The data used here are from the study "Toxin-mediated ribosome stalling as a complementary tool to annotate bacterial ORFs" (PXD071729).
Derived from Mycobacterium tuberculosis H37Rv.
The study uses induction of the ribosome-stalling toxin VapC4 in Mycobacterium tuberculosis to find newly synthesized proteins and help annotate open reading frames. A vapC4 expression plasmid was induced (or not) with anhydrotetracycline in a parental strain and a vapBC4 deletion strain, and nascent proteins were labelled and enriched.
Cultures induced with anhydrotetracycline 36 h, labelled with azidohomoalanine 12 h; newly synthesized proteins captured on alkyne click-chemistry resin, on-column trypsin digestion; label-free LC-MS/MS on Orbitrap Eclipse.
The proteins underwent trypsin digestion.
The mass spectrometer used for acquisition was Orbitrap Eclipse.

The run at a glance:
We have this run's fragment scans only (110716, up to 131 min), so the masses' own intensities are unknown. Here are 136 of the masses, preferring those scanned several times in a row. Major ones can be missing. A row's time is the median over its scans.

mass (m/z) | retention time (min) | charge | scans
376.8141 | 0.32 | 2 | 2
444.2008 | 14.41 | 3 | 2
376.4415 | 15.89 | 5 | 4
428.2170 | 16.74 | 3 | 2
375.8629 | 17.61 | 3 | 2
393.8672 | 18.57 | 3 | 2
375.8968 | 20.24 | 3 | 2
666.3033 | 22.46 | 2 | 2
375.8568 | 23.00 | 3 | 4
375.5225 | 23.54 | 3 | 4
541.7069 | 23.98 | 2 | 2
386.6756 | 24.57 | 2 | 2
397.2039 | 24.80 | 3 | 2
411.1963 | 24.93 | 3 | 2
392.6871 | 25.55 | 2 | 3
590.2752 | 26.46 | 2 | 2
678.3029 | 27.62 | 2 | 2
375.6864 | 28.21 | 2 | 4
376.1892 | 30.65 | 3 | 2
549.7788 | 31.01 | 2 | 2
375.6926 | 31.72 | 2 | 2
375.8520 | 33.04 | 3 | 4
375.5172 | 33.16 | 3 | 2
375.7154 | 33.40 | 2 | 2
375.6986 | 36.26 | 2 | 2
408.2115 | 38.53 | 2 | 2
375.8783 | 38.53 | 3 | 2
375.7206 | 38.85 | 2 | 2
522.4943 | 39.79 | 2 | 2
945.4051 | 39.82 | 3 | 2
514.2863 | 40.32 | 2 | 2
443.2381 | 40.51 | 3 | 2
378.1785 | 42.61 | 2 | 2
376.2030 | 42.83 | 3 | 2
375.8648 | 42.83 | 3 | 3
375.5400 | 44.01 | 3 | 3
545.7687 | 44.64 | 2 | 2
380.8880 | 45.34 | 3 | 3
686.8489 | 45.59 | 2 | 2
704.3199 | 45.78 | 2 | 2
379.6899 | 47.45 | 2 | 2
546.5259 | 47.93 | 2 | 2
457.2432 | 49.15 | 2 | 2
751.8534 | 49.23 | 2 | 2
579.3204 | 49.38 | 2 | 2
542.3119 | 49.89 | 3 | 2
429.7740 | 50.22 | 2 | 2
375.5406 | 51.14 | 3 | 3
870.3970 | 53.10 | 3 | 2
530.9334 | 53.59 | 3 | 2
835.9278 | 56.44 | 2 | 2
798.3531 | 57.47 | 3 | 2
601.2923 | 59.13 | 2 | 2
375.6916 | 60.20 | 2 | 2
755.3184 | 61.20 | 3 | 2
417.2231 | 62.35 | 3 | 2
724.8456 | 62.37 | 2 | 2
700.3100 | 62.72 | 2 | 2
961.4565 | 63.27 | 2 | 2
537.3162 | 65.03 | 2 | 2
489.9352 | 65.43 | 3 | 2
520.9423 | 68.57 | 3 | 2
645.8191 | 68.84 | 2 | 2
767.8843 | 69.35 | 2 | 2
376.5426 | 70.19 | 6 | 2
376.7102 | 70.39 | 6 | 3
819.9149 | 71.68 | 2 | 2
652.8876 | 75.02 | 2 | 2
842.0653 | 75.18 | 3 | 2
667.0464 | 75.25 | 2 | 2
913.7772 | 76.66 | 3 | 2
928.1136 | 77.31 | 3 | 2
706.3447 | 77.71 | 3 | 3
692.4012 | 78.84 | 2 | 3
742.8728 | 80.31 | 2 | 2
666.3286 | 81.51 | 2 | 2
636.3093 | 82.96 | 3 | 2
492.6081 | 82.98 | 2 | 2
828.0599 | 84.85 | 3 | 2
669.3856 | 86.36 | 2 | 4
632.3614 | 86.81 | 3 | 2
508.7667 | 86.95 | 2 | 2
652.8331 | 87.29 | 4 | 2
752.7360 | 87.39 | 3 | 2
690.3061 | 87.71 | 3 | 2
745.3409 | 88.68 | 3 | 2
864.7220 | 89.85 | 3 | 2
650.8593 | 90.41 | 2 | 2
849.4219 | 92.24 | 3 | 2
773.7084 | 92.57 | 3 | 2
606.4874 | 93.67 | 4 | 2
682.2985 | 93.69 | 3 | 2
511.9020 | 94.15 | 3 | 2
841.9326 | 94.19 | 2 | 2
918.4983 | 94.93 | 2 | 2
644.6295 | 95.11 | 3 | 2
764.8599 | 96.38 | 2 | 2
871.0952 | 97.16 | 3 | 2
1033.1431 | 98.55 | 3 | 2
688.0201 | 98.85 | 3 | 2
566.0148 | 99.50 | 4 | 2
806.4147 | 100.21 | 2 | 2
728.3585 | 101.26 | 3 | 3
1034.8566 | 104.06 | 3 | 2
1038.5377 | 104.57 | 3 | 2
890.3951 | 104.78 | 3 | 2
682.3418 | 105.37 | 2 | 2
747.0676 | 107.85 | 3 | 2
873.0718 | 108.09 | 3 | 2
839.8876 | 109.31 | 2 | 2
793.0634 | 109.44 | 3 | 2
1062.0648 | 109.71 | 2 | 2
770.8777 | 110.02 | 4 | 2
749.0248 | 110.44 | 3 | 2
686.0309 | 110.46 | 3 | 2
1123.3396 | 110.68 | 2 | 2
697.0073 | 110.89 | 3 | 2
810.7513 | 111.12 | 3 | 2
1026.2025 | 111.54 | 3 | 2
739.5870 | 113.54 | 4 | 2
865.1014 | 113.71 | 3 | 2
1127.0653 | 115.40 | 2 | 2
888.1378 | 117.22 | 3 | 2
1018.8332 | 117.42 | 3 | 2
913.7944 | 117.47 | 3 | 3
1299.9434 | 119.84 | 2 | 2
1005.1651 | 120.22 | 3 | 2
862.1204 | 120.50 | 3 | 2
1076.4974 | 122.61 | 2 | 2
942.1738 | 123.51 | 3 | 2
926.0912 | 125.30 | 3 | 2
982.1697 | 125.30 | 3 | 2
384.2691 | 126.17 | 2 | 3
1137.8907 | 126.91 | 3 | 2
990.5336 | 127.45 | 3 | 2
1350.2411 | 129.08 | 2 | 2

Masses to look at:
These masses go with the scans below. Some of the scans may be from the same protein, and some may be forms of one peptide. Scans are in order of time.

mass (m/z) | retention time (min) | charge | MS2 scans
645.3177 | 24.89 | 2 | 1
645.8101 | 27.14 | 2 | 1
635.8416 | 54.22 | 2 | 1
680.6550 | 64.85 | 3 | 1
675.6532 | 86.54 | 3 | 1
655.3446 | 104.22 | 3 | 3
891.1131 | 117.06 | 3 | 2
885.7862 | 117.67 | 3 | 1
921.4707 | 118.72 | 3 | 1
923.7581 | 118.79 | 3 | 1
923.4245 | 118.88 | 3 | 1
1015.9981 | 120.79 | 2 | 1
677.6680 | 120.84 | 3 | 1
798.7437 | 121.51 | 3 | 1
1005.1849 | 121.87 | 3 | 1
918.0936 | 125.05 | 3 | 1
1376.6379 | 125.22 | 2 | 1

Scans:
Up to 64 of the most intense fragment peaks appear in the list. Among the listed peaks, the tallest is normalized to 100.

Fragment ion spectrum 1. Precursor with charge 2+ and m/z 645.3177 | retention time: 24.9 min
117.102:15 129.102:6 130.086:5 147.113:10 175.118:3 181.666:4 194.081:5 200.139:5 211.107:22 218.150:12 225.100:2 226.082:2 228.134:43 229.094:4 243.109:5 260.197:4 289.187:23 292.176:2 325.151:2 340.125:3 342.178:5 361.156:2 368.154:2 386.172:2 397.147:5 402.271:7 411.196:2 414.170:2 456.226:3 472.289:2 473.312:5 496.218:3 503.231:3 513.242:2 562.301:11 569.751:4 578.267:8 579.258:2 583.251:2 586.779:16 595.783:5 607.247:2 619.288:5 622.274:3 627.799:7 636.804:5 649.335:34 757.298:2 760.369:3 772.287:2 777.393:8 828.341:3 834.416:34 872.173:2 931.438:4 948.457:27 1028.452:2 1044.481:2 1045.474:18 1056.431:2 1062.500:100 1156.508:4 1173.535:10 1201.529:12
Fragment annotation: 129.102 = y1-H2O, 130.086 = y1-NH3, 147.113 = y1, 200.139 = a2, 211.107 = b2-NH3, 218.150 = y2, 228.134 = b2, 229.094 = int NN, 243.109 = int QN, 289.187 = y3, 325.151 = b3-NH3, 342.178 = b3, 361.156 = int SC[+57.0215]I, 402.271 = y4, 496.218 = b5-NH3, 513.242 = b5, 562.301 = y5, 586.779 = y11-H2O 2+, 595.783 = y11 2+, 636.804 = parent-NH3 2+, 649.335 = y6, 760.369 = y7-NH3, 777.393 = y7, 834.416 = y8, 931.438 = y9-NH3, 948.457 = y9, 1044.481 = y10-H2O, 1045.474 = y10-NH3, 1062.500 = y10, 1173.535 = y11-NH3
Peptide: VQNNGQSC[+57.0215]IAAK (0.99)
Source protein: Succinate-semialdehyde dehydrogenase [NADP(+)] 1 (gabD1, P9WNX9)

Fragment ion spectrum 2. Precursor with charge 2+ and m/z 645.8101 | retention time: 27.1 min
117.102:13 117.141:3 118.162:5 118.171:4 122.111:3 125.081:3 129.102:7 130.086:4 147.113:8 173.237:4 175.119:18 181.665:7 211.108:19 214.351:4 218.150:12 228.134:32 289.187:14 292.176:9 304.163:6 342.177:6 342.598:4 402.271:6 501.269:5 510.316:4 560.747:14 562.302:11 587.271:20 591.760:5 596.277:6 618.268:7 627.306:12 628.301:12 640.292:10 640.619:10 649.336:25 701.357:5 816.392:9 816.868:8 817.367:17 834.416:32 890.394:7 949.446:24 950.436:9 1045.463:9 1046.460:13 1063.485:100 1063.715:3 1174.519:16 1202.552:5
Compared with scan 1, the neutral mass is about 0.98 Da heavier. Recurring here: that scan's b3, y1, y2, y3, y4, y5, y6 and y8. Shifted by that mass, divided by the ion's charge: that scan's y9 to 949.446, y10 to 1063.485, y11 2+ to 596.277.
Fragment annotation: 129.102 = y1-H2O, 130.086 = y1-NH3, 147.113 = y1, 211.108 = b2-NH3, 218.150 = y2, 228.134 = b2, 289.187 = y3, 342.177 = b3, 402.271 = y4, 562.302 = y5, 587.271 = y11-H2O 2+, 596.277 = y11 2+, 649.336 = y6, 834.416 = y8, 949.446 = y9, 1045.463 = y10-H2O, 1046.460 = y10-NH3, 1063.485 = y10, 1174.519 = y11-NH3
Peptide: VQNN[+0.9840]GQSC[+57.0215]IAAK (0.99)
Source protein: Succinate-semialdehyde dehydrogenase [NADP(+)] 1 (gabD1, P9WNX9)

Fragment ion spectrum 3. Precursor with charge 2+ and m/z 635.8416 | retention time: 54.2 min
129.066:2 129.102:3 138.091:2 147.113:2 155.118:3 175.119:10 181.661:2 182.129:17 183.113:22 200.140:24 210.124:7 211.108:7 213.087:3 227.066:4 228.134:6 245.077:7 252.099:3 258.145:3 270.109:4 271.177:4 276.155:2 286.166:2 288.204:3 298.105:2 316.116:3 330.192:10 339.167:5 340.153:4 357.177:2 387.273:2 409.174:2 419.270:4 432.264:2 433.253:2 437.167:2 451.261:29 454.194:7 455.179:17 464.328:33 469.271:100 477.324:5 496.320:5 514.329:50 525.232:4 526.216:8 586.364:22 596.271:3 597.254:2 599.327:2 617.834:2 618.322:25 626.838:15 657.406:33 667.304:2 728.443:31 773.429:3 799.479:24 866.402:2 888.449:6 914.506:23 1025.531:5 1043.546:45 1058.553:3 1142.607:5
Fragment annotation: 129.066 = int AG, 175.119 = y1, 200.140 = a2, 210.124 = b2-H2O, 211.108 = b2-NH3, 227.066 = int ED-H2O, 228.134 = b2, 245.077 = int ED, 271.177 = y2-NH3, 288.204 = y2, 298.105 = int EDA-H2O, 316.116 = int EDA, 339.167 = b3-H2O, 340.153 = b3-NH3, 357.177 = b3, 387.273 = y3, 454.194 = b4-H2O, 455.179 = b4-NH3, 525.232 = b5-H2O, 526.216 = b5-NH3, 586.364 = y6, 596.271 = b6-H2O, 597.254 = b6-NH3, 626.838 = parent-H2O 2+, 657.406 = y7, 667.304 = b7-H2O, 728.443 = y8, 799.479 = y9, 866.402 = b10-H2O, 914.506 = y10, 1025.531 = y11-H2O, 1043.546 = y11, 1142.607 = y12
Peptide: QVEDAAAAGAVIR (0.99)
Source protein: Succinate-semialdehyde dehydrogenase [NADP(+)] 1 (gabD1, P9WNX9)

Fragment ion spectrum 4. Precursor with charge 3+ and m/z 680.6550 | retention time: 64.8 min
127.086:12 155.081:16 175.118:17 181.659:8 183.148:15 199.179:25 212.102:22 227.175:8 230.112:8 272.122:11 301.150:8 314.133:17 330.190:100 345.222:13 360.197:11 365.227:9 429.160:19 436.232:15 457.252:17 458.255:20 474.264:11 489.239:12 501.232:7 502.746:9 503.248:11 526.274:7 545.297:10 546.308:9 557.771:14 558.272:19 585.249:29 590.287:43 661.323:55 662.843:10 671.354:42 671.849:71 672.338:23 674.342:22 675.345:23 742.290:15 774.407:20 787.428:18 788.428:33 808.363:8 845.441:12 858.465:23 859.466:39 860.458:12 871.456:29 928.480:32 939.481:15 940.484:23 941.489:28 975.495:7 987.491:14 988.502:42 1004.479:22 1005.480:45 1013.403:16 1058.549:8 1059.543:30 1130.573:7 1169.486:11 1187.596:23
Fragment annotation: 175.118 = y1, 272.122 = b3, 314.133 = int DPT, 360.197 = y3, 429.160 = int DPTD, 436.232 = y8 2+, 489.239 = y4, 585.249 = b6, 590.287 = y5, 661.323 = y6, 774.407 = y7, 871.456 = y8, 928.480 = y9, 1013.403 = b10, 1169.486 = b12
Peptide: VGDPTDPDTDVGPLATEQGR (0.99)
Source protein: Succinate-semialdehyde dehydrogenase [NADP(+)] 1 (gabD1, P9WNX9)
Likely interfering peptide: ATGAAEAIEAEGLR, 2+, precursor 679.85. Ions: 230.112 = b3, 301.150 = b4, 345.222 = y3, 474.264 = y4, 501.232 = b6, 674.342 = y6, 787.428 = y7, 858.465 = y8, 1058.549 = y10

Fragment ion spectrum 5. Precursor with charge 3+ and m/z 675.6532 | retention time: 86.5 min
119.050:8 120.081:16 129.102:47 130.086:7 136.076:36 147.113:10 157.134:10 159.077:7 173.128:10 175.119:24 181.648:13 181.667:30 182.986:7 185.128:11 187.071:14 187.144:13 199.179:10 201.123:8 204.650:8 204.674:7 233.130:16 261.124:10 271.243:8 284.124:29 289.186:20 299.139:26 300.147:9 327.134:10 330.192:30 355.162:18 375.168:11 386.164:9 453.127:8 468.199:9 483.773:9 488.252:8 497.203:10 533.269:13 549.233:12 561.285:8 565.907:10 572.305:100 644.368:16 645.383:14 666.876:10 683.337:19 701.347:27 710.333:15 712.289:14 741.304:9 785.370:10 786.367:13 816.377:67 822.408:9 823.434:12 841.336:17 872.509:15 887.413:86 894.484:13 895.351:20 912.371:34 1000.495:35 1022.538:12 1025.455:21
Fragment annotation: 129.102 = y1-H2O, 130.086 = y1-NH3, 136.076 = immonium Y, 147.113 = y1, 157.134 = int AL-CO, 159.077 = int AD-CO, 185.128 = int AL, 187.071 = int AD, 201.123 = y2-NH3, 284.124 = int PAD, 289.186 = y3, 299.139 = a2, 327.134 = b2, 355.162 = int PADA, 386.164 = int AENA, 572.305 = y6, 683.337 = y7-H2O, 701.347 = y7, 712.289 = b6, 816.377 = y8, 841.336 = b7, 887.413 = y9, 895.351 = b8-NH3, 912.371 = b8, 1000.495 = y10, 1025.455 = b9
Peptide: YYAENAEALLADEPADAAK (0.99)
Source protein: Succinate-semialdehyde dehydrogenase [NADP(+)] 1 (gabD1, P9WNX9)

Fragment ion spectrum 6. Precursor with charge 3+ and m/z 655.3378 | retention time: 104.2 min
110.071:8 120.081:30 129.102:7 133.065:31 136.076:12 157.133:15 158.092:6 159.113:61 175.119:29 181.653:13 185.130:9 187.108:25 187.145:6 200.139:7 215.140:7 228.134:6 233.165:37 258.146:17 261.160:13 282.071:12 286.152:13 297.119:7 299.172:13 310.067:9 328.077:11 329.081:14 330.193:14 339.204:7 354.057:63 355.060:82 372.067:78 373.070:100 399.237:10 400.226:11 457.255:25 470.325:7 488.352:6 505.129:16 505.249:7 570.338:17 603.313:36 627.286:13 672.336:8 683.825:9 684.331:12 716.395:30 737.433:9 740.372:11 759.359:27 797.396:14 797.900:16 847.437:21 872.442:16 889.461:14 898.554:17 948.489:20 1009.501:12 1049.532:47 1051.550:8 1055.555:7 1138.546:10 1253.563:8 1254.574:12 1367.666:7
Fragment annotation: 110.071 = immonium H, 158.092 = y1-NH3, 159.113 = a2, 175.119 = y1, 187.108 = b2, 258.146 = b3, 299.172 = int ALN, 505.249 = y8 2+, 627.286 = y10 2+, 672.336 = y5, 683.825 = y11 2+, 684.331 = y11 2+ isotope, 740.372 = y12 2+, 759.359 = y6, 797.396 = y13 2+, 797.900 = y13 2+ isotope, 872.442 = y7, 889.461 = y15 2+, 1009.501 = y8, 1138.546 = y9, 1253.563 = y10, 1254.574 = y10 isotope
Peptide: SVALNLLDEHLSHC[+57.0215]VTR (0.99)
Source protein: Copper-sensing transcriptional repressor RicR (ricR, O07434)

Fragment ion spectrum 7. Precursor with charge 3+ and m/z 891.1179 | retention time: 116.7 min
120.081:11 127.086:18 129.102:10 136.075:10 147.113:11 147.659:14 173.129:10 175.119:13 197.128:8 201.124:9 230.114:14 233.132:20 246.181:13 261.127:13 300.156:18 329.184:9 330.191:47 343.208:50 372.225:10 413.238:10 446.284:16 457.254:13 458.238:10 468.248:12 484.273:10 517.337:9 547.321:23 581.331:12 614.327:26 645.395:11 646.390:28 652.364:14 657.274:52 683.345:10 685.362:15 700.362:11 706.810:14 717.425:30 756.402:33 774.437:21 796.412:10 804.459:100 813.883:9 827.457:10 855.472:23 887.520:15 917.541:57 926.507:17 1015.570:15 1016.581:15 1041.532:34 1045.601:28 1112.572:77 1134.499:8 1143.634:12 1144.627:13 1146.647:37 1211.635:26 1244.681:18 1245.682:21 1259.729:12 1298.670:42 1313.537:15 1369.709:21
Fragment annotation: 136.075 = immonium Y, 175.119 = y1, 197.128 = b2-CH4SO, 233.132 = a2, 261.127 = b2, 329.184 = int QIS, 547.321 = y5, 646.390 = y6, 657.274 = b10 2+, 706.810 = b11 2+, 717.425 = y7, 804.459 = y8, 917.541 = y9, 1045.601 = y10, 1146.647 = y11, 1259.729 = y12, 1313.537 = b10
Peptide: M[+15.9949]IEEDKYC[+57.0215]IDVLTQISAVTSALR (0.99)
Source protein: Copper-sensing transcriptional repressor RicR (ricR, O07434)
Likely interfering peptide: ADLLASVADAVAAGVDPAR, 2+, precursor 891.47. Ions: 300.156 = b3, 343.208 = y3, 413.238 = b4, 458.238 = y4, 484.273 = b5, 614.327 = y6, 685.362 = y7, 756.402 = y8, 855.472 = y9, 926.507 = y10, 1041.532 = y11, 1112.572 = y12, 1211.635 = y13, 1298.670 = y14, 1369.709 = y15

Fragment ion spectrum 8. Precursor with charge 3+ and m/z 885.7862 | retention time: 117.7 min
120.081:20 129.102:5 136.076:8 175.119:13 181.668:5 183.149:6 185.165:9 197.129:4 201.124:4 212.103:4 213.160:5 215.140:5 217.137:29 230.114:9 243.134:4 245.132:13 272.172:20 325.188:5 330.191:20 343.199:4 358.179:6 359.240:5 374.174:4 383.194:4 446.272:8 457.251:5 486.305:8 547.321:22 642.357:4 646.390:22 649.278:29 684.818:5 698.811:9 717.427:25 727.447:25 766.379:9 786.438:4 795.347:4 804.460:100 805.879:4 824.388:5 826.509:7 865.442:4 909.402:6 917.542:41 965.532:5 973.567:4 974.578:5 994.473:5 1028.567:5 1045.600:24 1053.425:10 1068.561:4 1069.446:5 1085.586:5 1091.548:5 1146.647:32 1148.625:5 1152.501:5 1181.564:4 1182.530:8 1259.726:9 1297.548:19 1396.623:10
Against scan 7, this peptide measures about 16.00 Da lighter. The peaks in common include that scan's y5, y6, y7, y8, y9, y10, y11 and y12. Moved by the same mass, divided by the ion's charge: scan 7's b2 to 245.132, b10 to 1297.548, b10 2+ to 649.278, b11 2+ to 698.811.
Fragment annotation: 136.076 = immonium Y, 175.119 = y1, 185.165 = int VL-CO, 197.129 = int LT-H2O, 201.124 = int IS, 212.103 = int TQ-H2O, 213.160 = int VL, 215.140 = int LT, 217.137 = a2, 230.114 = int TQ, 243.134 = int IE, 245.132 = b2, 325.188 = int LTQ-H2O, 343.199 = int LTQ, 359.240 = y3, 374.174 = b3, 446.272 = y4, 547.321 = y5, 646.390 = y6, 649.278 = b10 2+, 698.811 = b11 2+, 717.427 = y7, 804.460 = y8, 805.879 = b13 2+, 909.402 = b7, 917.542 = y9, 1028.567 = y10-NH3, 1045.600 = y10, 1068.561 = y19-NH3 2+, 1069.446 = b8, 1146.647 = y11, 1182.530 = b9, 1259.726 = y12, 1297.548 = b10, 1396.623 = b11
Peptide: MIEEDKYC[+57.0215]IDVLTQISAVTSALR (0.99)
Source protein: Copper-sensing transcriptional repressor RicR (ricR, O07434)

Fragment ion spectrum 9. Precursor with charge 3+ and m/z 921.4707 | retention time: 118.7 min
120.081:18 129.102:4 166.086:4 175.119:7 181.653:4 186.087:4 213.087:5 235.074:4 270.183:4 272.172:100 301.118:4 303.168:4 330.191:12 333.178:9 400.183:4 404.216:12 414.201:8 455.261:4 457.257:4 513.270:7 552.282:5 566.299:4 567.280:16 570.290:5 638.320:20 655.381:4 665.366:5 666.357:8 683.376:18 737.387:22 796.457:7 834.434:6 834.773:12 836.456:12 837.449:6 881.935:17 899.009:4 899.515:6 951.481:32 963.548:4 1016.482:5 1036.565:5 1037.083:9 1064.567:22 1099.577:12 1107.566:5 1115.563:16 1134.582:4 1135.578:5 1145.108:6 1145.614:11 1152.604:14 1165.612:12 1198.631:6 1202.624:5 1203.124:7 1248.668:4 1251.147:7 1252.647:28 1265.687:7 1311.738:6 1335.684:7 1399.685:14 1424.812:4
Fragment annotation: 120.081 = immonium F, 175.119 = y1, 272.172 = y2, 834.434 = y23 3+, 834.773 = y23 3+ isotope, 899.009 = y17 2+, 899.515 = y17 2+ isotope, 1036.565 = y19 2+, 1145.108 = y21 2+, 1145.614 = y21 2+ isotope, 1202.624 = y22 2+, 1203.124 = y22 2+ isotope, 1251.147 = y23 2+, 1265.687 = y12-H2O
Peptide: GGFPDGC[+57.0215]FQTLLVSSGAVEAILRDPR (0.90)
Source protein: Succinate-semialdehyde dehydrogenase [NADP(+)] 1 (gabD1, P9WNX9)
Likely interfering peptide: LDGQVGIIGNGAGLVM[+15.9949]STLDVVAYAGEK, 3+, precursor 921.81. Ions: 333.178 = y3, 404.216 = y4, 414.201 = b4, 513.270 = b5, 567.280 = y5, 570.290 = b6, 638.320 = y6, 683.376 = b7, 737.387 = y7, 796.457 = b8, 836.456 = y8, 951.481 = y9, 1064.567 = y10, 1152.604 = b13, 1165.612 = y11, 1252.647 = y12, 1399.685 = y13

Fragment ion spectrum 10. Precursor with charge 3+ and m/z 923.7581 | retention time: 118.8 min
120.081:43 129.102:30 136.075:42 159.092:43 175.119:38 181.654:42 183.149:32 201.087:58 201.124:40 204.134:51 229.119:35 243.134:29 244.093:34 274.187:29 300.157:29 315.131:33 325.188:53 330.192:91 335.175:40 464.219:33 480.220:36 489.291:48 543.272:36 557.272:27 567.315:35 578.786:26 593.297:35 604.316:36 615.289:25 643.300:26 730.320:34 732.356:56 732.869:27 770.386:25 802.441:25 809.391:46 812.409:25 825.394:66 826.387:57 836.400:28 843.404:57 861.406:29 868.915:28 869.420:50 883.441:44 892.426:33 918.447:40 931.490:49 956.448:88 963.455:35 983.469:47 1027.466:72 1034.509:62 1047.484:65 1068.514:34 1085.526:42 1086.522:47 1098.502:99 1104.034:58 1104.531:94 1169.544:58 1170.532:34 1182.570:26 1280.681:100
Fragment annotation: 129.102 = y1-H2O, 159.092 = immonium W, 204.134 = y2, 300.157 = int ADL, 315.131 = int ADQ, 335.175 = y3, 464.219 = y4, 615.289 = b6, 730.320 = b7, 809.391 = y7, 825.394 = b8-H2O, 843.404 = b8, 892.426 = y8-CH4SO, 1027.466 = y9, 1034.509 = y10-CH4SO, 1068.514 = b10-NH3, 1085.526 = b10, 1086.522 = b10 isotope, 1098.502 = y10, 1169.544 = y11
Peptide: WANATADLLEAEADQAAAM[+15.9949]MTLEMGK via the M+1 peak (0.75); alternatively WANATADLLEAEADQAAAMM[+15.9949]TLEMGK via the M+1 peak (0.10)
The doubt is over which residue is modified.
Source protein: Succinate-semialdehyde dehydrogenase [NADP(+)] 1 (gabD1, P9WNX9)

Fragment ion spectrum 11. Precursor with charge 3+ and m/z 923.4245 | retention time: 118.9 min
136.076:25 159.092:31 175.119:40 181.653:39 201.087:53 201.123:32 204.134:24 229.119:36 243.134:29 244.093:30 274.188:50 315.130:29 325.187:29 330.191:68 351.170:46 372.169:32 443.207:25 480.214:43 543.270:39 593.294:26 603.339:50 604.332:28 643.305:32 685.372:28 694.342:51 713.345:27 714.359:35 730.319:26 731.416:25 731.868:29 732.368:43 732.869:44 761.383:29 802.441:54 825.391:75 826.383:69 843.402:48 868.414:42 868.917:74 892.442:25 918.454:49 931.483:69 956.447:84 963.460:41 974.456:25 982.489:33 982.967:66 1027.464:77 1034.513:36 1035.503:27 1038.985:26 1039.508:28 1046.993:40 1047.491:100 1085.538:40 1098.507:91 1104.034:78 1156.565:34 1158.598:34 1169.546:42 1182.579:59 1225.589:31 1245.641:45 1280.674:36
Fragment annotation: 159.092 = immonium W, 204.134 = y2, 315.130 = int ADQ, 351.170 = y3, 372.169 = b3, 443.207 = b4, 480.214 = y4, 593.294 = y5, 694.342 = y6, 730.319 = b7, 825.391 = y7, 826.383 = b8-NH3, 843.402 = b8, 1027.464 = y9, 1085.538 = b10, 1098.507 = y10, 1156.565 = b11, 1169.546 = y11
Peptide: WANATADLLEAEADQAAAMMTLEM[+15.9949]GK (0.99)
Source protein: Succinate-semialdehyde dehydrogenase [NADP(+)] 1 (gabD1, P9WNX9)

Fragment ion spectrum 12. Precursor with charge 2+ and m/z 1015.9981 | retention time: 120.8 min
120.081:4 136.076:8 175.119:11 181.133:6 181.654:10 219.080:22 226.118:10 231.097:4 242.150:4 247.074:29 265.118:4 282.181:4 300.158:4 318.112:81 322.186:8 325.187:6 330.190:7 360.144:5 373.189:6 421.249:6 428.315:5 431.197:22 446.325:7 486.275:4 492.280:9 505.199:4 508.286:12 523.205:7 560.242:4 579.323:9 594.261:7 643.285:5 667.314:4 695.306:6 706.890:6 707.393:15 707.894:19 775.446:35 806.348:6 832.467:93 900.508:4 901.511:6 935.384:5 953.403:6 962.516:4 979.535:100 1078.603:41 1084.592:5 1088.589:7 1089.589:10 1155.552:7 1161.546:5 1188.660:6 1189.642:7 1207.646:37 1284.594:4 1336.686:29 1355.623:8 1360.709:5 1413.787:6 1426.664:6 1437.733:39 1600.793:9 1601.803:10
Fragment annotation: 120.081 = immonium F, 136.076 = immonium Y, 175.119 = y1, 219.080 = a2, 231.097 = int TE, 247.074 = b2, 265.118 = int YT, 318.112 = b3, 322.186 = y2, 325.187 = int GPVA, 431.197 = b4, 508.286 = y4, 523.205 = int YTEE, 579.323 = y5, 594.261 = b5, 667.314 = a6, 695.306 = b6, 775.446 = y7, 832.467 = y8, 935.384 = b8-H2O, 962.516 = y9-NH3, 979.535 = y9, 1078.603 = y10, 1189.642 = y11-H2O, 1207.646 = y11, 1336.686 = y12, 1437.733 = y13, 1600.793 = y14, 1601.803 = y14 isotope
Peptide: DMALYTEEVFGPVASVFR (0.99)
Source protein: Succinate-semialdehyde dehydrogenase [NADP(+)] 1 (gabD1, P9WNX9)

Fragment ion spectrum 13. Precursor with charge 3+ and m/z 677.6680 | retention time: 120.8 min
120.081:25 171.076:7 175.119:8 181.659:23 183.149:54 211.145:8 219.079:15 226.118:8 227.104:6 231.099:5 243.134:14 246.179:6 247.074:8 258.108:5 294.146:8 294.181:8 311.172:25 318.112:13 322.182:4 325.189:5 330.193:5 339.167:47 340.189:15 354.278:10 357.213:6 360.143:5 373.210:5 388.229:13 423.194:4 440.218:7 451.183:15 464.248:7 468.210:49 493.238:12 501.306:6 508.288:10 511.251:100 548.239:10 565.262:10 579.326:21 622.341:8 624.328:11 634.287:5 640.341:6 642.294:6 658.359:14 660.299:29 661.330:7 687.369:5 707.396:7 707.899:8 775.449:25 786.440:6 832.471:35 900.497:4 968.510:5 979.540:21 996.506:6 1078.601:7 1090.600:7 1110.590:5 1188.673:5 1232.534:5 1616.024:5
Same neutral mass as scan 12, in a different charge state and at about the same time. Shared peaks include that scan's y1, y2, y4, y5, y7, y8, y9 and y10.
Fragment annotation: 120.081 = immonium F, 175.119 = y1, 219.079 = a2, 247.074 = b2, 318.112 = b3, 322.182 = y2, 325.189 = int GPVA, 357.213 = int VASV, 360.143 = int TEE, 388.229 = y7 2+, 508.288 = y4, 579.326 = y5, 775.449 = y7, 832.471 = y8, 979.540 = y9, 1078.601 = y10
Peptide: DMALYTEEVFGPVASVFR (0.99)
Source protein: Succinate-semialdehyde dehydrogenase [NADP(+)] 1 (gabD1, P9WNX9)

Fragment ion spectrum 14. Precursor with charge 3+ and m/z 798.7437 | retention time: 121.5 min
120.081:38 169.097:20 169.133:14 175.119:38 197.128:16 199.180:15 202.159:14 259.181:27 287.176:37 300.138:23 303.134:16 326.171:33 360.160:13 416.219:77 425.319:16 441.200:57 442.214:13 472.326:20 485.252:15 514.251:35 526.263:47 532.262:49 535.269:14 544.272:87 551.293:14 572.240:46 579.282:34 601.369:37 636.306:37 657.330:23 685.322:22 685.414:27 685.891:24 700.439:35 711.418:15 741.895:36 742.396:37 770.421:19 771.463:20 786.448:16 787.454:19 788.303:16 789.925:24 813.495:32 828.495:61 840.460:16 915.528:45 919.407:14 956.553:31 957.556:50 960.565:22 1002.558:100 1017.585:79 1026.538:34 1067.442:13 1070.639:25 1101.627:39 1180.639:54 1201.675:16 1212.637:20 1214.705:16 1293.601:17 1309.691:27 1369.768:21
Fragment annotation: 120.081 = immonium F, 175.119 = y1, 472.326 = y4, 601.369 = y5, 700.439 = y6, 828.495 = y8, 915.528 = y9, 1002.558 = y10, 1101.627 = y11, 1214.705 = y12, 1293.601 = b12
Peptide: GGFPDGC[+57.0215]FQTLLVSSGAVEAILR (0.99)
Source protein: Succinate-semialdehyde dehydrogenase [NADP(+)] 1 (gabD1, P9WNX9)

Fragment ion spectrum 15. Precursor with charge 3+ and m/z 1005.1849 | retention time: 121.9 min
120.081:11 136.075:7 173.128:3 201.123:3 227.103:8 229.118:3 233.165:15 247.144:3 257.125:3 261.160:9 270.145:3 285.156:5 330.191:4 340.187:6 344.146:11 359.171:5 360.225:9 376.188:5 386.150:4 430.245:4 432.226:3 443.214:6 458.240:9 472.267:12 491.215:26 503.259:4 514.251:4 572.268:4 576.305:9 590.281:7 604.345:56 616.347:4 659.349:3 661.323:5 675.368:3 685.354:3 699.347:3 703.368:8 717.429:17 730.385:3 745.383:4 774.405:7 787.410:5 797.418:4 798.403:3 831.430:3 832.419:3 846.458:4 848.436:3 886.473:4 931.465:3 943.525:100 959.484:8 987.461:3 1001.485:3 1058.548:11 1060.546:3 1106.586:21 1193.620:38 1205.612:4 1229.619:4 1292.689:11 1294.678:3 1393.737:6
Fragment annotation: 120.081 = immonium F, 136.075 = immonium Y, 173.128 = int TV-CO, 201.123 = int TV, 227.103 = int PE, 229.118 = int ID, 233.165 = a2, 247.144 = int VF, 257.125 = int AGQ, 261.160 = b2, 285.156 = int GQV, 340.187 = int PEL, 344.146 = int IDD, 359.171 = int PFGG, 360.225 = y4, 376.188 = b3, 432.226 = int GQVF, 443.214 = int DDIV, 458.240 = int PFGGV, 472.267 = y9 2+, 491.215 = b4, 604.345 = y6, 675.368 = a6, 685.354 = b6-H2O, 703.368 = b6, 717.429 = y7, 774.405 = b7, 831.430 = b8, 943.525 = y9, 959.484 = b9, 1058.548 = b10, 1106.586 = y10, 1193.620 = y11, 1205.612 = b11, 1292.689 = y12, 1393.737 = y13
Peptide: FIDDIVAGQVFINGMTVSYPELPFGGVK (0.95)
Source protein: Succinate-semialdehyde dehydrogenase [NADP(+)] 1 (gabD1, P9WNX9)

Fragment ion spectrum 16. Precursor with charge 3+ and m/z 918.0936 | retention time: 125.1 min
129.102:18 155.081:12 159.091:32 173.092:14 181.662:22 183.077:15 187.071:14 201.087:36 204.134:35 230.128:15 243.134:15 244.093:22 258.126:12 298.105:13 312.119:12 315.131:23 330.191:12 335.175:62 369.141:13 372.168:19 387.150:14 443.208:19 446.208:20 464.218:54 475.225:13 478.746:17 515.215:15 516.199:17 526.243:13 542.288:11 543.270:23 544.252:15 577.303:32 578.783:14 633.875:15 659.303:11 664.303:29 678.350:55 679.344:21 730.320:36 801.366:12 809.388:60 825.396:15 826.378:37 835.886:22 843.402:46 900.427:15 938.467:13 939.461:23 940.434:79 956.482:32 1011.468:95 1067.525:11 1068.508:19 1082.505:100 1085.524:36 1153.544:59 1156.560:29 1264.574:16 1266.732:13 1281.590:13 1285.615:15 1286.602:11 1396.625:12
Compared with scan 11, the neutral mass is about 15.99 Da lighter. The peaks in common include that scan's b3, b4, b7, b8, b10, b11 and y2. Shifted by that mass: scan 11's y3 to 335.175, y4 to 464.218, y5 to 577.303, y6 to 678.350, y7 to 809.388.
Fragment annotation: 129.102 = y1-H2O, 155.081 = int AT-H2O, 159.091 = immonium W, 173.092 = int AT, 183.077 = int EA-H2O, 187.071 = int AD, 201.087 = int EA, 204.134 = y2, 230.128 = a2, 243.134 = int LE, 244.093 = int DQ, 258.126 = b2, 315.131 = int ADQ, 335.175 = y3, 372.168 = b3, 387.150 = int AEAD, 443.208 = b4, 446.208 = y4-H2O, 464.218 = y4, 475.225 = int MTLE, 526.243 = b5-H2O, 544.252 = b5, 577.303 = y5, 678.350 = y6, 730.320 = b7, 809.388 = y7, 825.396 = b8-H2O, 826.378 = b8-NH3, 843.402 = b8, 938.467 = b9-H2O, 939.461 = b9-NH3, 940.434 = y8, 956.482 = b9, 1011.468 = y9, 1067.525 = b10-H2O, 1068.508 = b10-NH3, 1082.505 = y10, 1085.524 = b10, 1153.544 = y11, 1156.560 = b11, 1264.574 = y12-NH3, 1281.590 = y12, 1285.615 = b12, 1396.625 = y13
Peptide: WANATADLLEAEADQAAAMMTLEMGK (0.98)
Source protein: Succinate-semialdehyde dehydrogenase [NADP(+)] 1 (gabD1, P9WNX9)

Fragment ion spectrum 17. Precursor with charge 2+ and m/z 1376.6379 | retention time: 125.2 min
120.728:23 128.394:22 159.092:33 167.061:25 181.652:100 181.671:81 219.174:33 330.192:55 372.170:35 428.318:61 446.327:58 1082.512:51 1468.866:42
Fragment annotation: 159.092 = immonium W, 372.170 = b3, 1082.512 = y10
Peptide: WANATADLLEAEADQAAAMMTLEMGK (0.60)
Source protein: Succinate-semialdehyde dehydrogenase [NADP(+)] 1 (gabD1, P9WNX9), if the peptide is right

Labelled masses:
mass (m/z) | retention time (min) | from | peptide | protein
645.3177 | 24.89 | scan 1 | VQNNGQSC[+57.0215]IAAK | gabD1
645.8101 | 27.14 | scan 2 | VQNN[+0.9840]GQSC[+57.0215]IAAK | gabD1
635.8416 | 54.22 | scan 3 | QVEDAAAAGAVIR | gabD1
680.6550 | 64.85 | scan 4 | VGDPTDPDTDVGPLATEQGR | gabD1
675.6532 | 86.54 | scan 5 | YYAENAEALLADEPADAAK | gabD1
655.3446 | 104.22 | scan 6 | SVALNLLDEHLSHC[+57.0215]VTR | ricR
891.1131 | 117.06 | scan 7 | M[+15.9949]IEEDKYC[+57.0215]IDVLTQISAVTSALR | ricR
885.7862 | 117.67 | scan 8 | MIEEDKYC[+57.0215]IDVLTQISAVTSALR | ricR
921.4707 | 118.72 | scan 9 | GGFPDGC[+57.0215]FQTLLVSSGAVEAILRDPR | gabD1
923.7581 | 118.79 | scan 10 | WANATADLLEAEADQAAAM[+15.9949]MTLEMGK via the M+1 peak (site uncertain) | gabD1
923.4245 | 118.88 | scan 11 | WANATADLLEAEADQAAAMMTLEM[+15.9949]GK | gabD1
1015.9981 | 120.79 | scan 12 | DMALYTEEVFGPVASVFR | gabD1
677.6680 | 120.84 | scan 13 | DMALYTEEVFGPVASVFR | gabD1
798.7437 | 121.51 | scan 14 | GGFPDGC[+57.0215]FQTLLVSSGAVEAILR | gabD1
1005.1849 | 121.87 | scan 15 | FIDDIVAGQVFINGMTVSYPELPFGGVK | gabD1
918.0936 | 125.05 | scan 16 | WANATADLLEAEADQAAAMMTLEMGK | gabD1
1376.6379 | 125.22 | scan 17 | WANATADLLEAEADQAAAMMTLEMGK (uncertain) | gabD1, if the peptide is right

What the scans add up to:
- Scans 1, 2, 3, 4, 5, 9, 10, 11, 12, 13, 14, 15 and 16: 9 peptides of Succinate-semialdehyde dehydrogenase [NADP(+)] 1 (gabD1, P9WNX9). These scans cover residues 50-75, 93-111, 176-201, 258-269, 294-313, 319-331, 355-372 and 405-432 of its 457 residues. Scan 17 may belong here too.
- Scans 6, 7 and 8: 2 peptides of Copper-sensing transcriptional repressor RicR (ricR, O07434). These scans cover residues 31-70 of its 96 residues.